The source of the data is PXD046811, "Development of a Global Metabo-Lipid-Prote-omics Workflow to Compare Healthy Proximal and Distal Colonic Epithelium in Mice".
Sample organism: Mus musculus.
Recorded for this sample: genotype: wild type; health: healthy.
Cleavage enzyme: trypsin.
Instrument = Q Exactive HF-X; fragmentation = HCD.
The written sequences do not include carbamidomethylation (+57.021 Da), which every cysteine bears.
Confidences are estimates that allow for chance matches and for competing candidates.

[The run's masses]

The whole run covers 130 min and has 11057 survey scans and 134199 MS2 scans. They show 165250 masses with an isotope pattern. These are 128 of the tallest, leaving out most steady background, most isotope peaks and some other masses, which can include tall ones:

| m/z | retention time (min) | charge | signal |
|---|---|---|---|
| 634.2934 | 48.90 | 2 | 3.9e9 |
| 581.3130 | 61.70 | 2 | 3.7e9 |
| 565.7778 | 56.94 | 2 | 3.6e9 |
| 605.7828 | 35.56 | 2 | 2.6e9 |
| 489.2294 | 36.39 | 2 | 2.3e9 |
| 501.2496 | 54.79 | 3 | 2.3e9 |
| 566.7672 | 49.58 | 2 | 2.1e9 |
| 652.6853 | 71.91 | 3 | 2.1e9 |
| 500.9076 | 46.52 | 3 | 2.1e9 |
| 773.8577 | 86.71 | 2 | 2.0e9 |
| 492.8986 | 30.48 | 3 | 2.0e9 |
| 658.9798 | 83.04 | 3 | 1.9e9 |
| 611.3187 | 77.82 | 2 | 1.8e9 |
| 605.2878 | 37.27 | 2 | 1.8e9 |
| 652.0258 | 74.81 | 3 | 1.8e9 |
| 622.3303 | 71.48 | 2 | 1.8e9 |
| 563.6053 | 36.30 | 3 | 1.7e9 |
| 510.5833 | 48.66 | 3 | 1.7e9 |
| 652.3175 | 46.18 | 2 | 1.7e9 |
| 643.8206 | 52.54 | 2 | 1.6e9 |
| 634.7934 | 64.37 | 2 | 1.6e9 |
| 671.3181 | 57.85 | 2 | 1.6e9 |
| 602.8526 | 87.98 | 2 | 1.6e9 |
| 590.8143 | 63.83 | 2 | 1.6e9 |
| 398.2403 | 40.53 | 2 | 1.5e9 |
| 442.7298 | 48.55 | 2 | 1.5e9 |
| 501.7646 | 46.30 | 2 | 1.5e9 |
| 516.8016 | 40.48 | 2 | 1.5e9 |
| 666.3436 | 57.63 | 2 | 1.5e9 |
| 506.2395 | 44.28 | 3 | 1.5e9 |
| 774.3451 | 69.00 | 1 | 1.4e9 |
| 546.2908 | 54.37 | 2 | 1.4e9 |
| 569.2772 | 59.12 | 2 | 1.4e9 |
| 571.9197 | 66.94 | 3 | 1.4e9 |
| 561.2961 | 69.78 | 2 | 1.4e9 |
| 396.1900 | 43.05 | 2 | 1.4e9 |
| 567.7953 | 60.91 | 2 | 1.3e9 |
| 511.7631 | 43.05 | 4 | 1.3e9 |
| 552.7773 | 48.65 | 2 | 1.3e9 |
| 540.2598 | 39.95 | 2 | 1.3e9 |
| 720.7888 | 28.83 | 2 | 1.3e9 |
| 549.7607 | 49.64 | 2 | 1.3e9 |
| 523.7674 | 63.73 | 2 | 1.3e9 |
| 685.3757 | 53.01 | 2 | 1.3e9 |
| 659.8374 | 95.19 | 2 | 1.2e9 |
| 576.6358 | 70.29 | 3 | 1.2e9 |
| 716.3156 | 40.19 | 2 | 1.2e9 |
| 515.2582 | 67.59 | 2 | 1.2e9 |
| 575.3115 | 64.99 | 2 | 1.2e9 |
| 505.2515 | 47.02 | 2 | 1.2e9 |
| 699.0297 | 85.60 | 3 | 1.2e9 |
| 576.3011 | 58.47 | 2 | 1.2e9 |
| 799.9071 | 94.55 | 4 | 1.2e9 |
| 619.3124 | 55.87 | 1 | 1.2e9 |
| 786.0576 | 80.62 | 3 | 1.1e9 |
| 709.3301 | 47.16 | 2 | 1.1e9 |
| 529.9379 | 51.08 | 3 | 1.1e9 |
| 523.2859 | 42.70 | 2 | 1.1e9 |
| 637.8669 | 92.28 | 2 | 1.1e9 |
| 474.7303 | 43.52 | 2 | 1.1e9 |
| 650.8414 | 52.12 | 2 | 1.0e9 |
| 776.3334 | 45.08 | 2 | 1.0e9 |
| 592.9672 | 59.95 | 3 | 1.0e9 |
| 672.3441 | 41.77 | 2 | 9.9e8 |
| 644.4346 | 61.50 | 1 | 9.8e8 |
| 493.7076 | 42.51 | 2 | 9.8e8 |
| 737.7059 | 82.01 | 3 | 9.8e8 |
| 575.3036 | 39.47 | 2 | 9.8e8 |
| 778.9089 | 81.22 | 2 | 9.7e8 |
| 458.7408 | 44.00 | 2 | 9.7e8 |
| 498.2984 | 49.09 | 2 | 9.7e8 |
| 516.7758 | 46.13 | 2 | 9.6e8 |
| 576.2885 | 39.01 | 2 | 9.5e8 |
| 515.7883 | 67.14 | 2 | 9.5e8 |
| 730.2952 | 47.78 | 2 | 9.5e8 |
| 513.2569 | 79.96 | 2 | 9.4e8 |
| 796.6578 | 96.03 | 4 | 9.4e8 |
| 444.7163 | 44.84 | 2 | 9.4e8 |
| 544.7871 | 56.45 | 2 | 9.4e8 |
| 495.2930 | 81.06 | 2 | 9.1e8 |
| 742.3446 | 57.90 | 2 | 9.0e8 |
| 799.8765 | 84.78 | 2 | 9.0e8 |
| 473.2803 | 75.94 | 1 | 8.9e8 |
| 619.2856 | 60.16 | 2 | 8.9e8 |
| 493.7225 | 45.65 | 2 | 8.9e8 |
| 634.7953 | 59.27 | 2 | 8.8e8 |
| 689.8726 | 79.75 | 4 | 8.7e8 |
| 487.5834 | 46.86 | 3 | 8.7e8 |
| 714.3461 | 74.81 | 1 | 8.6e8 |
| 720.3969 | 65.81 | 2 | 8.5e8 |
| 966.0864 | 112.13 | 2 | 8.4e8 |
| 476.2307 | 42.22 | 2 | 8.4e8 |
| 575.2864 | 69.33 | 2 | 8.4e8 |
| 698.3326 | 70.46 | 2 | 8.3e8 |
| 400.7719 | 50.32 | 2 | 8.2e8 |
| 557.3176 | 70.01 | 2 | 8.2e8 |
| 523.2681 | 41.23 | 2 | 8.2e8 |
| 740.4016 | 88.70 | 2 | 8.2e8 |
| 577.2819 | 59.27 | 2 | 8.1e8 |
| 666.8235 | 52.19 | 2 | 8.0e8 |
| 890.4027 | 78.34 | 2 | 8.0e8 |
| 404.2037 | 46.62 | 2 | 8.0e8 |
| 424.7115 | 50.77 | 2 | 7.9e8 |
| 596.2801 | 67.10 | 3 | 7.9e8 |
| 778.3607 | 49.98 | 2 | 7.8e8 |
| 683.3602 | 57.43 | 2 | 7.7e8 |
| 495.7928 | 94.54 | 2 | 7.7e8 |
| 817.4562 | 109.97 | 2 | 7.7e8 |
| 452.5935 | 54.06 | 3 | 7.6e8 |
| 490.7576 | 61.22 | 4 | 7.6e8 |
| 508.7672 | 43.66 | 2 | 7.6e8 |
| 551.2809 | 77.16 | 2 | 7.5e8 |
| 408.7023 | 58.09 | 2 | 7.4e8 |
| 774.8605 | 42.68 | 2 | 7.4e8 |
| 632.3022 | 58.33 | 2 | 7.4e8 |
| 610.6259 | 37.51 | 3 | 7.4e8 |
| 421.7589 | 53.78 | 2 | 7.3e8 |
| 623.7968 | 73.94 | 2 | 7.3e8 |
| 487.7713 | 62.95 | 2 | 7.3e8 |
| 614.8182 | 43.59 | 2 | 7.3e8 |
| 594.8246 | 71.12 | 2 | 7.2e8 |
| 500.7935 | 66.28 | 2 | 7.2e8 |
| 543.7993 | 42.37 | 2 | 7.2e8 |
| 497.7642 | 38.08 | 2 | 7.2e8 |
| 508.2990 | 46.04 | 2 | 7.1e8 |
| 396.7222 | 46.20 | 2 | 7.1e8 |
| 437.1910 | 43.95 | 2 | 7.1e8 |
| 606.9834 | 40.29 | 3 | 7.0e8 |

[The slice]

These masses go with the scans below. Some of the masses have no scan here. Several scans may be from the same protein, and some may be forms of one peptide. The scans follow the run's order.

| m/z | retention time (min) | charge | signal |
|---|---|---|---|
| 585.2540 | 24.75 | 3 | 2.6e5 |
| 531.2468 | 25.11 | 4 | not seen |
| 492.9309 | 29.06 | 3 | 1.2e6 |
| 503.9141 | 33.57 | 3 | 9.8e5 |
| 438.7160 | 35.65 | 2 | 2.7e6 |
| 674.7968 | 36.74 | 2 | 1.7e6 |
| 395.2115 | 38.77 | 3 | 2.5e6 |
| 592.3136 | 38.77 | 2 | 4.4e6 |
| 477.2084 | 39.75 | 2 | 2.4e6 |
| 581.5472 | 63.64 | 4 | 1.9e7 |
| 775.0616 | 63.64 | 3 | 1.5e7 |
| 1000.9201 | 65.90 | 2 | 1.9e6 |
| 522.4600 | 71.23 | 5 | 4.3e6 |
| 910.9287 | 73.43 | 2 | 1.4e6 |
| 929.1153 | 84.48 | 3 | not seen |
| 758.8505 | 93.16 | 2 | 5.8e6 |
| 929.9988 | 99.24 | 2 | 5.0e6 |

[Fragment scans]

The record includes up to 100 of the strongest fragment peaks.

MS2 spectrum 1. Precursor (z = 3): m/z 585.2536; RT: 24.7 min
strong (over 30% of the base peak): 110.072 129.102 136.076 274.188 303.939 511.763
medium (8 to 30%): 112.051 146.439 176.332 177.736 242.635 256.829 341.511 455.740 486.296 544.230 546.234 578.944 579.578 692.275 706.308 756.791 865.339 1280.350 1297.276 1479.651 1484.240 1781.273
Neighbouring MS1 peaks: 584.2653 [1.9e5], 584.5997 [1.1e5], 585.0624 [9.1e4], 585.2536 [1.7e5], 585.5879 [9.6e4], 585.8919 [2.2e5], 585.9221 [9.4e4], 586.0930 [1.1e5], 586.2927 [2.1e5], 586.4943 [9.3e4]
Peak labels: 1479.651 y13
Proposed peptide: SQGGEDESPLSDKCSR as its M+2 isotope (less likely, 30%); else SQ[Deamidated]GGEDESPLSDKCSR as its M+1 isotope (less likely, 25%); else KEDGGEYQYEDHQR (less likely, 15%)
Source protein: Repressor of RNA polymerase III transcription MAF1 homolog (Maf1, Q9D0U6), if the peptide is right

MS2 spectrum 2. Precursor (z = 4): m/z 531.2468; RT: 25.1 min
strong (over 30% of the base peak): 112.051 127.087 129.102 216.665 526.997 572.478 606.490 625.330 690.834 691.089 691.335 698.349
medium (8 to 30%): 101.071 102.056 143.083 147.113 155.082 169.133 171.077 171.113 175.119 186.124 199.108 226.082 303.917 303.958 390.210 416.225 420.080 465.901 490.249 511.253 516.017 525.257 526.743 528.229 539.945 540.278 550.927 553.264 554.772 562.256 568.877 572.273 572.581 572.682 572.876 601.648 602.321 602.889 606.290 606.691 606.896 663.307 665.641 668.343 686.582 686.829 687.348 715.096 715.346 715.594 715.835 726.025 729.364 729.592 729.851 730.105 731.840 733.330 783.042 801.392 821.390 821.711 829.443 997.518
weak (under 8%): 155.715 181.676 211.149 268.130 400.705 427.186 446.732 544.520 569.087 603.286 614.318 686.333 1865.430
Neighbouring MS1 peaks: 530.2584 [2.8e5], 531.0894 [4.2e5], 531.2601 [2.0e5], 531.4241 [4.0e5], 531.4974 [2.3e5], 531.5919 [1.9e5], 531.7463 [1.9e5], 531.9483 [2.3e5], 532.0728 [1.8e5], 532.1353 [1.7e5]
Peak labels: 175.119 y1 +R; 390.210 y4 +AGS; 562.256 y6 +GN[Deamidated]; 663.307 y7 +T; 446.732 y9^2 +TK; 490.249 y10^2 +S; 733.330 y15^2; 550.927 y17^3 +GK; 226.082 b2-18; 101.071 a1; 526.743 precursor-18^4; 102.056 Imm-E; 526.997 precursor-18^4 isotope
Proposed peptide: QDDLGKGGNEESTKTGN[Deamidated]AGSR (highly likely, 90%)
Source protein: Superoxide dismutase [Cu-Zn] (Sod1, P08228)

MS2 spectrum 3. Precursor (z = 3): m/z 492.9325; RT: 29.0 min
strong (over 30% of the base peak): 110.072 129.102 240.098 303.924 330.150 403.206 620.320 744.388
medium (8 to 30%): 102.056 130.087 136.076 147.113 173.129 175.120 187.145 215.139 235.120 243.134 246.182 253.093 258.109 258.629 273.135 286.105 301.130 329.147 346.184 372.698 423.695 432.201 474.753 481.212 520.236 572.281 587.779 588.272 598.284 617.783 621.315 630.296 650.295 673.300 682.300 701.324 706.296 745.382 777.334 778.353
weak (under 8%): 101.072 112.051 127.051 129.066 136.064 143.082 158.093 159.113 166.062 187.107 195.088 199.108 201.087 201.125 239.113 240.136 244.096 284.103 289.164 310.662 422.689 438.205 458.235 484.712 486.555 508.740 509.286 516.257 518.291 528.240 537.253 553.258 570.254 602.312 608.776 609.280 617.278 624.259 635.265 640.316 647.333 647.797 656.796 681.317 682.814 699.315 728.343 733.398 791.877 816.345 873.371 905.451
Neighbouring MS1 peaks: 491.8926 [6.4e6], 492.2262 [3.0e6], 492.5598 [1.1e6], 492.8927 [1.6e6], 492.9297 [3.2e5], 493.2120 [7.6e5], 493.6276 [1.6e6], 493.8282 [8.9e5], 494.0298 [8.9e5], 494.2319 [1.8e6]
Peak labels: 147.113 y1 +K; 518.291 y4 +ENK; 647.333 y5 +E; 744.388 y6 +P; 372.698 y6^2; 235.120 b2 +HP; 620.320 b6; 310.662 b6^2; 733.398 b7 +I; 129.102 y1-18; 130.087 y1-17; 602.312 b6-18; 598.284 int. PEENK; 101.072 Imm-Q; 102.056 Imm-E; 110.072 Imm-H
Proposed peptide: HPVTGQIPEENKK (almost certain, 99%)
Source protein: MKIAA0969 protein (Plekha6, Q69ZU4)

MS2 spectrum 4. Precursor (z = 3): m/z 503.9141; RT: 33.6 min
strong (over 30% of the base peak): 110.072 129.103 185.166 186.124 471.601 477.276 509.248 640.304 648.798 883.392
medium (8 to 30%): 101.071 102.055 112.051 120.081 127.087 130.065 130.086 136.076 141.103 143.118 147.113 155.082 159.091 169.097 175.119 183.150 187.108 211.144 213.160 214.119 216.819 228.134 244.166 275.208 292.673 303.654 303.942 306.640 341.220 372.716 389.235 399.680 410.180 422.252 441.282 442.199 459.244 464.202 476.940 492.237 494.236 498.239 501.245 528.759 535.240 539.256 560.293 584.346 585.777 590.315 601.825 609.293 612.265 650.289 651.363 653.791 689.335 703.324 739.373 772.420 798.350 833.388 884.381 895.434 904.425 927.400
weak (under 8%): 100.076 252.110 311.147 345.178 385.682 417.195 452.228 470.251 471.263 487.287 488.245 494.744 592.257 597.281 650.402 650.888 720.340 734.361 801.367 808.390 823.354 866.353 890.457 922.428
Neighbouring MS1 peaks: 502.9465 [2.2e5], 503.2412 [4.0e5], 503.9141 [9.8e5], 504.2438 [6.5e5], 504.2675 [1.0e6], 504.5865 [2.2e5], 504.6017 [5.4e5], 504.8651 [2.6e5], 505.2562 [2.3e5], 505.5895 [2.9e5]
Peak labels: 175.119 y1 +R; 459.244 y3 +HF; 560.293 y4 +T; 689.335 y5 +E; 345.178 y5^2; 833.388 y7 +GS; 417.195 y7^2; 904.425 y8 +A; 501.245 y9^2 +P; 410.180 b5; 509.248 b6 +V; 303.654 b7^2 +P; 734.361 b9 +AG; 492.237 y9-18^2; 703.324 y14-17^2; 585.777 b13-18^2; 498.239 precursor-17^3; 102.055 Imm-E; 110.072 Imm-H; 120.081 Imm-F
Proposed peptide: SGGHAVPAGSETHFR (almost certain, 99%)
Source protein: BolA-like protein 1 (Bola1, Q9D8S9)

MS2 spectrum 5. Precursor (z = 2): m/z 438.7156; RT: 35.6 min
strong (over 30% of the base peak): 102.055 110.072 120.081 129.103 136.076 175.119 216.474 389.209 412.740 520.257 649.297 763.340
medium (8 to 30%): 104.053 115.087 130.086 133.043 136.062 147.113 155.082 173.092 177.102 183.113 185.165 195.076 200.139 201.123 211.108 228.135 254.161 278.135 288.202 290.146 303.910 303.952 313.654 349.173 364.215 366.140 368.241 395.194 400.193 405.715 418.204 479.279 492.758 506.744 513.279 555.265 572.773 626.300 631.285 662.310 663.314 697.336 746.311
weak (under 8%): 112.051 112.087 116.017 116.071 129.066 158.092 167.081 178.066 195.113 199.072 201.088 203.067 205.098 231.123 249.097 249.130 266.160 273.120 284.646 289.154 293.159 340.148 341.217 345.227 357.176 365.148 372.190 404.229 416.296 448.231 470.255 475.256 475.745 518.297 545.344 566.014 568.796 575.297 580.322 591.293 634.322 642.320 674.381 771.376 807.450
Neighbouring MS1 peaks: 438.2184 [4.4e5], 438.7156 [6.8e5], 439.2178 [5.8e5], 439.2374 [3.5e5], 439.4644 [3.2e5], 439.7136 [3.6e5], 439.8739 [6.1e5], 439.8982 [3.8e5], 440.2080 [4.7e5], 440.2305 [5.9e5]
Peak labels: 175.119 y1 +R; 290.146 y2 +D; 520.257 y4 +MV; 649.297 y5 +E; 763.340 y6 +N; 228.135 b2 +IN; 357.176 b3 +E; 158.092 y1-17; 273.120 y2-17; 372.190 y3-17; 631.285 y5-18; 746.311 y6-17; 211.108 b2-17; 340.148 b3-17; 200.139 a2; 102.055 Imm-E; 104.053 Imm-M; 112.087 Imm-R-17
Proposed peptide: INEMVDR (almost certain, 99%)
Source protein: N-acetyl-D-glucosamine kinase (Nagk, Q9QZ08)
Apparently also in the isolation window: KHEAFESDLAAHQDR/4 at m/z 439.21, with 266.160 b2; 418.204 y3; 555.265 y4; 626.300 y5; 697.336 y6

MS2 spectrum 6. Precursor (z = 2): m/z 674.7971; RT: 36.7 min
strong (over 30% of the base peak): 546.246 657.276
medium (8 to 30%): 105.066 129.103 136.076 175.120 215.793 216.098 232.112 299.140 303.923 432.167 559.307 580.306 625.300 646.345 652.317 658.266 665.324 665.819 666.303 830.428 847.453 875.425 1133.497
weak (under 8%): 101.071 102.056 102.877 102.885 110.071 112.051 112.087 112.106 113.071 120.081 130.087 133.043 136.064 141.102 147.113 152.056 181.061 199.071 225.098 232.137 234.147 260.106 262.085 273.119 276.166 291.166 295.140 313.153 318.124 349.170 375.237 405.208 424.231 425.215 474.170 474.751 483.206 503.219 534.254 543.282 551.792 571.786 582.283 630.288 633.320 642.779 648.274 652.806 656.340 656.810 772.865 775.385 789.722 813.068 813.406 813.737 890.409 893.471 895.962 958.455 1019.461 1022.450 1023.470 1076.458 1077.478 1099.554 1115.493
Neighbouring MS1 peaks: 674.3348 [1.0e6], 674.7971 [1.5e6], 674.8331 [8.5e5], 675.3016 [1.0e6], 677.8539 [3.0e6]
Peak labels: 147.113 y1 +K; 349.170 y3 +SD; 559.307 y5 +PL; 646.345 y6 +S; 775.385 y7 +E; 890.409 y8 +D; 1019.461 y9 +E; 1133.497 y11 +GG; 216.098 b2 +SQ; 273.119 b3 +G; 129.103 y1-18; 130.087 y1-17; 1115.493 y11-18; 199.071 b2-17; 101.071 Imm-Q; 102.056 Imm-E
Proposed peptide: SQGGEDESPLSDK (highly likely, 90%)
Source protein: Repressor of RNA polymerase III transcription MAF1 homolog (Maf1, Q9D0U6)

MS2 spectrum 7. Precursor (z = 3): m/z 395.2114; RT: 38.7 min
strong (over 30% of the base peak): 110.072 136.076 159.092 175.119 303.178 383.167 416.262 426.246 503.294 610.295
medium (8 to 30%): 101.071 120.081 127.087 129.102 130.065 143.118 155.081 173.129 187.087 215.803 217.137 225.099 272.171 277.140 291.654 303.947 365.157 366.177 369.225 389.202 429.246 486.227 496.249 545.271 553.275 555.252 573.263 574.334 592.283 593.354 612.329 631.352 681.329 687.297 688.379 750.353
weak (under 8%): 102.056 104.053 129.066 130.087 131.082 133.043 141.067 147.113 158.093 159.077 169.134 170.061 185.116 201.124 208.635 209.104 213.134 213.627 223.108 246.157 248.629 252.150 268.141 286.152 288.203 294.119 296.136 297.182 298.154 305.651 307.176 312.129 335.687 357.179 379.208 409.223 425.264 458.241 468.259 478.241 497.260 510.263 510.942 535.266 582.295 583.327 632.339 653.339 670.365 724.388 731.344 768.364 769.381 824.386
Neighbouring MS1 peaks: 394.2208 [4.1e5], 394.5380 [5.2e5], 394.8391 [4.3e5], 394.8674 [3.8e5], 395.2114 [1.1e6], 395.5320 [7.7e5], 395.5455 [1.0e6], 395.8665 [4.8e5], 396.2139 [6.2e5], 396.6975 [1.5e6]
Peak labels: 175.119 y1 +R; 246.157 y2 +A; 303.178 y3 +G; 416.262 y4 +L; 208.635 y4^2; 503.294 y5 +S; 252.150 y5^2; 574.334 y6 +A; 631.352 y7 +G; 688.379 y8 +G; 225.099 b2 +HS; 312.129 b3 +S; 383.167 b4 +A; 496.249 b5 +L; 248.629 b5^2; 553.275 b6 +G; 277.140 b6^2; 610.295 b7 +G; 305.651 b7^2; 681.329 b8 +A; 768.364 b9 +S; 158.093 y1-17; 286.152 y3-17; 307.176 y7-18^2; 670.365 y8-18; 335.687 y8-18^2; 294.119 b3-18; 365.157 b4-18; 478.241 b5-18; 535.266 b6-18; 592.283 b7-18; 750.353 b9-18; 468.259 a5; 653.339 a8; 101.071 int. GA-28; 129.066 int. GA; 131.082 int. SA-28; 141.067 int. SA-18; 159.077 int. SA; 173.129 int. SL-28; 201.124 int. SL; 110.072 Imm-H
Proposed peptide: HSSALGGASLGAR (almost certain, 99%)
Source protein: N-acetyl-D-glucosamine kinase (Nagk, Q9QZ08)
Apparently also in the isolation window: AREESWGPPR/3 at m/z 395.53, with 272.171 y2; 369.225 y3; 426.246 y4; 486.227 b4; 573.263 b5; 612.329 y5

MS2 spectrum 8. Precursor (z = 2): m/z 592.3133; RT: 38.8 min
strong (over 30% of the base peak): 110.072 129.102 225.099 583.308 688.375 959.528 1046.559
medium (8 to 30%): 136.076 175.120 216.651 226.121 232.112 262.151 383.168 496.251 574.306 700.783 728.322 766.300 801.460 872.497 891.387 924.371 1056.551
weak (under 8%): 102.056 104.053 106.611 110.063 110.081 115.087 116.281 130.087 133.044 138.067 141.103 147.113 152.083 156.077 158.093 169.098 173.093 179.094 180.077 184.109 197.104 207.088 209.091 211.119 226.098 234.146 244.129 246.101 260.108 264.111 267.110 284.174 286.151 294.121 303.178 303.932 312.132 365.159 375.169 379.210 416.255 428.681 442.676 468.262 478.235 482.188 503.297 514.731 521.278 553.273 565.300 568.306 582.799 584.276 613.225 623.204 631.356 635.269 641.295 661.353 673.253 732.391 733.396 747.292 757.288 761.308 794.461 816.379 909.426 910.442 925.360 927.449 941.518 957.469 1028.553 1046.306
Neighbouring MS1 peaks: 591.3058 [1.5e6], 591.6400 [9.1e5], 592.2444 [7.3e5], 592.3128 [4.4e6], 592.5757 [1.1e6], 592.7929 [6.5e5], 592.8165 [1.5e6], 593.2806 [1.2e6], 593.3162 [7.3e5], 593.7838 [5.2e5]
The same neutral mass as scan 7, in a different charge state and at about the same time. The peaks in common include scan 7's b4, b5, b6, y1, y3, y5, y7 and y8.
Peak labels: 175.120 y1 +R; 303.178 y3 +GA; 503.297 y5 +SL; 631.356 y7 +GA; 688.375 y8 +G; 801.460 y9 +L; 872.497 y10 +A; 959.528 y11 +S; 1046.559 y12 +S; 225.099 b2 +HS; 312.132 b3 +S; 383.168 b4 +A; 496.251 b5 +L; 553.273 b6 +G; 158.093 y1-17; 286.151 y3-17; 941.518 y11-18; 1028.553 y12-18; 207.088 b2-18; 294.121 b3-18; 365.159 b4-18; 197.104 a2; 583.308 precursor-18^2; 110.072 Imm-H
Proposed peptide: HSSALGGASLGAR (almost certain, 99%)
Source protein: N-acetyl-D-glucosamine kinase (Nagk, Q9QZ08)

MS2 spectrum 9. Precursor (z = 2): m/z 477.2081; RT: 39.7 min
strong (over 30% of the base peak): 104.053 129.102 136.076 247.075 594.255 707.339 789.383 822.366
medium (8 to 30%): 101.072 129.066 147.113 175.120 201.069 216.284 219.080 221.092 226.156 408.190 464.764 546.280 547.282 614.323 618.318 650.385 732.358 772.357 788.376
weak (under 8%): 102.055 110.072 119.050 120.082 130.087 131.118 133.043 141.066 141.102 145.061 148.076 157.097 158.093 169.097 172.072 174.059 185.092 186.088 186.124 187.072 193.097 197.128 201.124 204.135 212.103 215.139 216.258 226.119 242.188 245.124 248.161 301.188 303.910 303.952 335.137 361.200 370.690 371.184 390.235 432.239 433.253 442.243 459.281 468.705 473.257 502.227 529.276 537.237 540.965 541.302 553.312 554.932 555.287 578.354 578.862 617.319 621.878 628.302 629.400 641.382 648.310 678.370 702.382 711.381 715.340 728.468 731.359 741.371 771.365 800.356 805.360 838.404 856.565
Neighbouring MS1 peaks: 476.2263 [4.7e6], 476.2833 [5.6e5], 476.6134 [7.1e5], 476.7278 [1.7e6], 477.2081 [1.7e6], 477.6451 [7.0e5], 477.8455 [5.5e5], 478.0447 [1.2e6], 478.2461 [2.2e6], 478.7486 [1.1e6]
Peak labels: 147.113 y1 +K; 248.161 y2 +T; 408.190 y3 +C; 537.237 y4 +E; 594.255 y5 +G; 707.339 y6 +L; 822.366 y7 +D; 247.075 b2 +MD; 129.102 y1-18; 130.087 y1-17; 219.080 a2; 102.055 Imm-E; 104.053 Imm-M; 133.043 Imm-C(cam)
Proposed peptide: MDLGECTK (almost certain, 99%)
Source protein: Putative RNA-binding protein Luc7-like 1 (Luc7l, Q9CYI4)
Apparently also in the isolation window: YGNANAWR/2 at m/z 476.23, with 175.120 y1; 221.092 b2; 335.137 b3; 361.200 y2; 432.239 y3; 546.280 y4; 617.319 y5; 731.359 y6; 788.376 y7

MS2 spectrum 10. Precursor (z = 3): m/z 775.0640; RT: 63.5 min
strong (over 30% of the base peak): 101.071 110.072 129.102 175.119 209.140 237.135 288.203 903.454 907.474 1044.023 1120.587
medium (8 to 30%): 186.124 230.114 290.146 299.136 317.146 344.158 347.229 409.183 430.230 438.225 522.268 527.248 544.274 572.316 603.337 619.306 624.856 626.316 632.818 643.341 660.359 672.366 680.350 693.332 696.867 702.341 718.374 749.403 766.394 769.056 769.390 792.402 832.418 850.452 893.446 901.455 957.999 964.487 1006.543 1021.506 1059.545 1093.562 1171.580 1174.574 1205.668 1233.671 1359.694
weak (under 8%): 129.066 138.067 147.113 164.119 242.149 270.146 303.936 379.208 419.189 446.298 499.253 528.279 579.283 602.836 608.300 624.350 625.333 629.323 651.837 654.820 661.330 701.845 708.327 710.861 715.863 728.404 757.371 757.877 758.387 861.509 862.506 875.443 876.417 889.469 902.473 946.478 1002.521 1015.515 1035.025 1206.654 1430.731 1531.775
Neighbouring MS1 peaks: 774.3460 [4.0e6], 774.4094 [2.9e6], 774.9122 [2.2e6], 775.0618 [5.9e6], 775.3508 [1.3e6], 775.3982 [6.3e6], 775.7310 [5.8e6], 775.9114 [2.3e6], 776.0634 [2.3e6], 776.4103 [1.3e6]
Peak labels: 175.119 y1 +R; 290.146 y2 +D; 419.189 y3 +E; 619.306 y5 +SI; 718.374 y6 +V; 832.418 y7 +N; 903.454 y8 +A; 1002.521 y9 +V; 1059.545 y10 +G; 1174.574 y11 +D; 651.837 y12^2 +K; 1359.694 y13 +G; 680.350 y13^2; 1430.731 y14 +A; 715.863 y14^2; 1531.775 y15 +T; 766.394 y15^2; 901.455 y18^2 +GNV; 957.999 y19^2 +L; 1015.515 y20^2 +D; 1044.023 y21^2 +G; 1093.562 y22^2 +V; 237.135 b2 +HV; 409.183 b4 +GD; 522.268 b5 +L; 693.332 b7 +GN; 792.402 b8 +V; 893.446 b9 +T; 964.487 b10 +A; 1021.506 b11 +G; 632.818 b13^2 +KD; 661.330 b14^2 +G; 710.861 b15^2 +V; 757.877 y15-17^2; 1035.025 y21-18^2; 875.443 b9-18; 876.417 b9-17; 438.225 b9-18^2; 946.478 b10-18; 209.140 a2; 769.056 precursor-18^3; 769.390 precursor-17^3; 101.071 int. AG-28; 129.066 int. AG; 186.124 int. GK; 230.114 int. TAG; 110.072 Imm-H
Proposed peptide: HVGDLGNVTAGKDGVANVSIEDR (almost certain, 99%)
Source protein: Superoxide dismutase [Cu-Zn] (Sod1, P08228)
Apparently also in the isolation window: TSQLNVGTSTDVSLK/2 at m/z 775.41, with 147.113 y1; 317.146 b3; 347.229 y3; 430.230 b4; 446.298 y4; 544.274 b5; 643.341 b6; 749.403 y7; 850.452 y8; 907.474 y9; 1006.543 y10; 1120.587 y11; 1233.671 y12

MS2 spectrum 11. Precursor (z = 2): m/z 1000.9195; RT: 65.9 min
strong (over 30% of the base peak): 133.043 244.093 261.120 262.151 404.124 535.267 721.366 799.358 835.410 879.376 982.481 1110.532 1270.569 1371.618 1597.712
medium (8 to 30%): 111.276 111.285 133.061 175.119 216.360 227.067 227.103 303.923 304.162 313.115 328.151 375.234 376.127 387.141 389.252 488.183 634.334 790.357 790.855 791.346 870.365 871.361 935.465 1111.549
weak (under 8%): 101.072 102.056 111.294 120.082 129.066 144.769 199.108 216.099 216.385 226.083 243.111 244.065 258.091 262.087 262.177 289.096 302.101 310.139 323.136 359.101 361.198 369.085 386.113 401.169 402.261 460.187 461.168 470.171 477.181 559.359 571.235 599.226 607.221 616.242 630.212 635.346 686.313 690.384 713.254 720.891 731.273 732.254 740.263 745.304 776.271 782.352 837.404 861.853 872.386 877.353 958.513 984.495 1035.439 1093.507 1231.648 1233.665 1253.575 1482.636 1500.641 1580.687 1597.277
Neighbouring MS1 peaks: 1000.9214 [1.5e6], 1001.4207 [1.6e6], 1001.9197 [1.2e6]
Peak labels: 175.119 y1 +R; 262.151 y2 +S; 375.234 y3 +L; 535.267 y4 +C; 634.334 y5 +V; 721.366 y6 +S; 835.410 y7 +N; 982.481 y8 +F; 1110.532 y9 +Q; 1270.569 y10 +C; 1371.618 y11 +T; 686.313 y11^2; 1597.712 y13 +PE; 799.358 y13^2; 879.376 y14^2 +C; 244.093 b2 +DQ; 404.124 b3 +C; 731.273 b6 +PET; 1093.507 y9-17; 1482.636 y12-18; 1580.687 y13-17; 790.357 y13-18^2; 870.365 y14-18^2; 226.083 b2-18; 227.067 b2-17; 386.113 b3-18; 713.254 b6-18; 216.099 a2; 376.127 a3; 199.108 int. PE-28; 227.103 int. PE; 258.091 int. CP; 262.087 int. TC; 289.096 int. QC; 310.139 int. PET-18; 328.151 int. PET; 488.183 int. CPET; 616.242 int. PETCQ; 101.072 Imm-Q; 102.056 Imm-E; 120.082 Imm-F; 133.043 Imm-C(cam); 790.855 y13-18^2 isotope
Proposed peptide: DQCPETCQFNSVCLSR (almost certain, 99%)
Source protein: Agrin (Agrn, A2ASQ1)

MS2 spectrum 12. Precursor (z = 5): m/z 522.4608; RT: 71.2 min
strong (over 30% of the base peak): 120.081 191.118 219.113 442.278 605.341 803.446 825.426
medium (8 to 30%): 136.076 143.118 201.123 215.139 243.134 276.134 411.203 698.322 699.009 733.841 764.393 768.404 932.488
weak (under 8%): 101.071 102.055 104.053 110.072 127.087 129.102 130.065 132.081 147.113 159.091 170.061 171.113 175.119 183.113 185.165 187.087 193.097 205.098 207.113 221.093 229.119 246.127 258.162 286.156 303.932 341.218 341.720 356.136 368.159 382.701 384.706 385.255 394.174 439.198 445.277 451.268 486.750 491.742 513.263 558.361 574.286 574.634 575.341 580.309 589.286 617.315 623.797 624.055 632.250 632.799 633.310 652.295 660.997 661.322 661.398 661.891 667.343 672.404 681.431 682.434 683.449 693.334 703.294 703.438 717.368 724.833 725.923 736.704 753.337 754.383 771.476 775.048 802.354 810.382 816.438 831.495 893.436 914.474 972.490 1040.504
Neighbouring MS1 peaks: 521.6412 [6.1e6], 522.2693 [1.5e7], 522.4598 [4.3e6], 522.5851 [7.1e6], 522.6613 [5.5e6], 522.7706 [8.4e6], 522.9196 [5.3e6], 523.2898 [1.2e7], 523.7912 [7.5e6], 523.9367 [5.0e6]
Peak labels: 175.119 y1 +R; 451.268 y3 +YL; 580.309 y4 +E; 717.368 y5 +H; 816.438 y6 +V; 754.383 y12^2; 617.315 y15^3 +EGR; 660.997 y16^3 +M; 699.009 y17^3 +N; 736.704 y18^3 +L; 775.048 y19^3 +D; 286.156 b2 +VW; 258.162 a2; 101.071 Imm-Q; 102.055 Imm-E; 104.053 Imm-M; 110.072 Imm-H; 136.076 Imm-Y; 159.091 Imm-W
Proposed peptide: VWDLNMEGRPVETHQVHEYLR (highly likely, 90%)
Source protein: Serine/threonine-protein phosphatase 2A 55 kDa regulatory subunit B delta isoform (Ppp2r2d, Q925E7)
Apparently also in the isolation window: AFGYYGPLR/2 at m/z 522.27, with 219.113 b2; 276.134 b3; 385.255 y3; 439.198 b4; 442.278 y4; 605.341 y5; 768.404 y6; 825.426 y7; 972.490 y8

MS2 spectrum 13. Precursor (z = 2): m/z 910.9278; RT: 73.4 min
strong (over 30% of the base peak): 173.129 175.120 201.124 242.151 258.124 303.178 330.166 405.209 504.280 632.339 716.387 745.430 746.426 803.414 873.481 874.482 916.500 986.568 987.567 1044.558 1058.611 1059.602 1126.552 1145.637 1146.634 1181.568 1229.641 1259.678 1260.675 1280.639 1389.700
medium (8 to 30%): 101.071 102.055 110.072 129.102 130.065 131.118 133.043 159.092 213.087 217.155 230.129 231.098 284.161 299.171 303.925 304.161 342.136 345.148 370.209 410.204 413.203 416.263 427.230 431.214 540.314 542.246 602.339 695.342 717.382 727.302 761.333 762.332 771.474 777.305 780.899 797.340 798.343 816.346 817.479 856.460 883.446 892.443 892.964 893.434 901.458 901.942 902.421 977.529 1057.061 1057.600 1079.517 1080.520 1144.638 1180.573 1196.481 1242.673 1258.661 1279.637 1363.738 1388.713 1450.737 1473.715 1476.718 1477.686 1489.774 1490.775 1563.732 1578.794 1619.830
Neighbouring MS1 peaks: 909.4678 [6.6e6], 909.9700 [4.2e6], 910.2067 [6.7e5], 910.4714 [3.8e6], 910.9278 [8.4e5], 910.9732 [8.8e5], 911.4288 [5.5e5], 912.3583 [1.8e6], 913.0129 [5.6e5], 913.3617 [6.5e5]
Peak labels: 175.120 y1 +R; 303.178 y2 +Q; 416.263 y3 +I; 602.339 y4 +W; 716.387 y6 +GG; 803.414 y7 +S; 916.500 y8 +L; 1044.558 y9 +Q; 1229.641 y11 +GQ; 695.342 y12^2 +C; 1476.718 y13 +S; 1563.732 y14 +S; 258.124 b2 +WA; 777.305 b7; 230.129 a2; 902.421 precursor-17^2; 101.071 Imm-Q; 133.043 Imm-C(cam); 159.092 Imm-W
Proposed peptide: WASSCGQQLSGGWIQR (almost certain, 99%)
Source protein: Cytosolic endo-beta-N-acetylglucosaminidase (Engase, Q8BX80)

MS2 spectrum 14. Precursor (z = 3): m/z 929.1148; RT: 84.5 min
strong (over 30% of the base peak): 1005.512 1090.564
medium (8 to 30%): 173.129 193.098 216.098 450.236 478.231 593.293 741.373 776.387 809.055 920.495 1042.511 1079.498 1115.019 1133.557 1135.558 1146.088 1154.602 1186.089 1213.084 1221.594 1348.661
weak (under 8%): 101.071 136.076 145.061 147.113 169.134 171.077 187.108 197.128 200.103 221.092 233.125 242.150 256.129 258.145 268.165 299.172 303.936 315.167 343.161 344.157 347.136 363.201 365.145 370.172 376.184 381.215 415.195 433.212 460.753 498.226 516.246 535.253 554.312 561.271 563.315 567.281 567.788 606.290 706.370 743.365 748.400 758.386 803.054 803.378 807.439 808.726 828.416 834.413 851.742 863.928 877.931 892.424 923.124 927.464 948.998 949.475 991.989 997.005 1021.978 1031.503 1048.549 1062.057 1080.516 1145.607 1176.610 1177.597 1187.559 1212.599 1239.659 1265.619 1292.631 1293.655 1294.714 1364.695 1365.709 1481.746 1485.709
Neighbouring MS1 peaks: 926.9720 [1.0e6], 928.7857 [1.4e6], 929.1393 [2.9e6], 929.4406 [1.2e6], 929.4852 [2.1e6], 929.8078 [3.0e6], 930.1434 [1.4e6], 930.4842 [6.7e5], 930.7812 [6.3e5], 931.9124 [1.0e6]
Peak labels: 147.113 y1 +K; 535.253 y4 +CLD; 1481.746 y13; 741.373 y13^2; 834.413 y14^2 +W; 877.931 y15^2 +S; 927.464 y16^2 +V; 991.989 y17^2 +E; 1042.511 y18^2 +T; 1135.558 y19^2 +W; 1186.089 y20^2 +T; 1221.594 y21^2 +A; 145.061 b2 +SG; 216.098 b3 +A; 344.157 b4 +Q; 415.195 b5 +A; 516.246 b6 +T; 803.378 b8 +WT; 758.386 y7-18; 1212.599 y21-18^2; 1213.084 y21-17^2; 498.226 b6-18; 242.150 int. GAL; 343.161 int. VDGA; 101.071 Imm-Q
Proposed peptide: SGAQATWTEVSWPHEKVDGALCLDK (almost certain, 98%)
Source protein: Hemopexin (Hpx, Q91X72)

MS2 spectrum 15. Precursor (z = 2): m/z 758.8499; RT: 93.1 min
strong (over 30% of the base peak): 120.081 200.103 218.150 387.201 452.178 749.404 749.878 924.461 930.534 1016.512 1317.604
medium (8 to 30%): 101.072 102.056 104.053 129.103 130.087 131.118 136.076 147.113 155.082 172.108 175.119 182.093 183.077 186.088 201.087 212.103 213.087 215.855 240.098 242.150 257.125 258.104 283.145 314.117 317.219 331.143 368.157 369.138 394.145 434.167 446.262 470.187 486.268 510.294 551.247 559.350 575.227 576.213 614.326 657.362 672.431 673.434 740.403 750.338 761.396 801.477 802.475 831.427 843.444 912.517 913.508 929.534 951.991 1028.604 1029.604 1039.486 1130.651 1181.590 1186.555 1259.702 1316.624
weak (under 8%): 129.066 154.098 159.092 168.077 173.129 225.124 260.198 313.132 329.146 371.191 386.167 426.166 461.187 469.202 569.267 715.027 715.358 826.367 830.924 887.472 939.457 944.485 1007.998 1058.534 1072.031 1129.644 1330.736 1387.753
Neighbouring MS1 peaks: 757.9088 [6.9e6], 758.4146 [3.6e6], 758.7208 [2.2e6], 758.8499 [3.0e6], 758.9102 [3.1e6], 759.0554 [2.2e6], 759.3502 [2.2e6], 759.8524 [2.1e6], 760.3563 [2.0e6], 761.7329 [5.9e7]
Peak labels: 175.119 y1 +R; 387.201 y3 +PD; 486.268 y4 +V; 614.326 y5 +Q; 761.396 y6 +F; 924.461 y7 +Y; 1039.486 y8 +D; 1186.555 y9 +F; 1317.604 y10 +M; 200.103 b2 +QA; 331.143 b3 +M; 182.093 b2-18; 183.077 b2-17; 313.132 b3-18; 314.117 b3-17; 461.187 b4-17; 575.227 b5-18; 576.213 b5-17; 101.072 a1; 172.108 a2; 750.338 precursor-17^2; 394.145 int. MFD; 426.166 int. FDY; 104.053 Imm-M; 120.081 Imm-F; 136.076 Imm-Y
Proposed peptide: QAMFDYFQVPDR (almost certain, 99%)
Source protein: N-acetyl-D-glucosamine kinase (Nagk, Q9QZ08)
Apparently also in the isolation window: QGAETVQELLEVAK/2 at m/z 757.91, with 147.113 y1; 186.088 b2; 218.150 y2; 257.125 b3; 317.219 y3; 386.167 b4; 446.262 y4; 559.350 y5; 672.431 y6; 801.477 y7; 929.534 y8; 1028.604 y9; 1129.644 y10

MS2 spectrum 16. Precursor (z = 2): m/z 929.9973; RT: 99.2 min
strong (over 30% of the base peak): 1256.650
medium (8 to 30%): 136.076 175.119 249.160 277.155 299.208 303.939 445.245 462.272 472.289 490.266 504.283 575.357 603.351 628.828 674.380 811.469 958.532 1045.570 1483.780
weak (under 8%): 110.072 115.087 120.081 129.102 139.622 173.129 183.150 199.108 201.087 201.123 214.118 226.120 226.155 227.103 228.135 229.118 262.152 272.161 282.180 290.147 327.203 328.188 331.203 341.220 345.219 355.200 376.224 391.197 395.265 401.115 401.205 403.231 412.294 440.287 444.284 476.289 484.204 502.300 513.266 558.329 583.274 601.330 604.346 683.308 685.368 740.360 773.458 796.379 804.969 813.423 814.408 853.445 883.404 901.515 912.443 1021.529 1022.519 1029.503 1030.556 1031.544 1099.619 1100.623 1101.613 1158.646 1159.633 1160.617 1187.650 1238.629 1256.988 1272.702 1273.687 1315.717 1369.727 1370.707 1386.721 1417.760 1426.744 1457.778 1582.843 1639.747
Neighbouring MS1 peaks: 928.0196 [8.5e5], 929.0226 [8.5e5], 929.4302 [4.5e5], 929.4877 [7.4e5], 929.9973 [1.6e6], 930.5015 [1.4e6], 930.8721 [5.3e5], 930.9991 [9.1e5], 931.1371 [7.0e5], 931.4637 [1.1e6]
Peak labels: 175.119 y1 +R; 290.147 y2 +D; 403.231 y3 +L; 502.300 y4 +V; 674.380 y6 +AT; 773.458 y7 +V; 901.515 y8 +Q; 1030.556 y9 +E; 628.828 y11^2 +PE; 1369.727 y12 +L; 685.368 y12^2; 1426.744 y13 +G; 1483.780 y14 +G; 1582.843 y15 +V; 277.155 b2 +LY; 376.224 b3 +V; 490.266 b5 +GG; 603.351 b6 +L; 1256.650 b12; 249.160 a2; 462.272 a5; 575.357 a6; 173.129 int. TV-28; 199.108 int. PE-28; 201.123 int. TV; 214.118 int. VGG; 227.103 int. PE; 228.135 int. QV; 229.118 int. LD; 272.161 int. VAT; 327.203 int. VGGL; 328.188 int. VLD; 484.204 int. PEEQ; 583.274 int. PEEQV; 136.076 Imm-Y
Proposed peptide: LYVGGLPEEQVATVLDR (almost certain, 99%)
Source protein: Agrin (Agrn, A2ASQ1)

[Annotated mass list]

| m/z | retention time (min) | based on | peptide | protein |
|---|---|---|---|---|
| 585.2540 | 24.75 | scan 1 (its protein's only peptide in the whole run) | SQGGEDESPLSDKCSR as its M+2 isotope (only a guess) | Maf1, if the peptide is right (rests on one peptide) |
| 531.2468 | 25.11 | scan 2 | QDDLGKGGNEESTKTGN[Deamidated]AGSR | Sod1 |
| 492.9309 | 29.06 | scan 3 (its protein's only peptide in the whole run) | HPVTGQIPEENKK | Plekha6 (rests on one peptide) |
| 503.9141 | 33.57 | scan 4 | SGGHAVPAGSETHFR | Bola1 |
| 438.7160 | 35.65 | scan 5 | INEMVDR | Nagk |
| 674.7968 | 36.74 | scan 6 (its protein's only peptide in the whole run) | SQGGEDESPLSDK | Maf1 (rests on one peptide) |
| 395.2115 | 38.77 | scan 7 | HSSALGGASLGAR | Nagk |
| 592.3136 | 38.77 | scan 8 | HSSALGGASLGAR | Nagk |
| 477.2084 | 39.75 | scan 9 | MDLGECTK | Luc7l |
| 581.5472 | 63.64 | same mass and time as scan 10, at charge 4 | HVGDLGNVTAGKDGVANVSIEDR | Sod1 |
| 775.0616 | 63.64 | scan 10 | HVGDLGNVTAGKDGVANVSIEDR | Sod1 |
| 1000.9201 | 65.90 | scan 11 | DQCPETCQFNSVCLSR | Agrn |
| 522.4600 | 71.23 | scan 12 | VWDLNMEGRPVETHQVHEYLR | Ppp2r2d |
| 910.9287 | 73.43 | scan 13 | WASSCGQQLSGGWIQR | Engase |
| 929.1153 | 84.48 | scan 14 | SGAQATWTEVSWPHEKVDGALCLDK | Hpx |
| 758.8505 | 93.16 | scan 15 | QAMFDYFQVPDR | Nagk |
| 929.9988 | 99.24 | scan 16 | LYVGGLPEEQVATVLDR | Agrn |

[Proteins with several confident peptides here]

- Scans 2 and 10: 2 peptides of Superoxide dismutase [Cu-Zn] (Sod1, P08228). These scans cover residues 81-103 and 124-144 of its 154 residues.
- Scans 5, 7, 8 and 15: 3 peptides of N-acetyl-D-glucosamine kinase (Nagk, Q9QZ08). These scans cover residues 49-55, 186-197 and 309-321 of its 343 residues.
- Scans 11 and 16: 2 peptides of Agrin (Agrn, A2ASQ1). These scans cover residues 288-303 and 1375-1391 of its 1950 residues.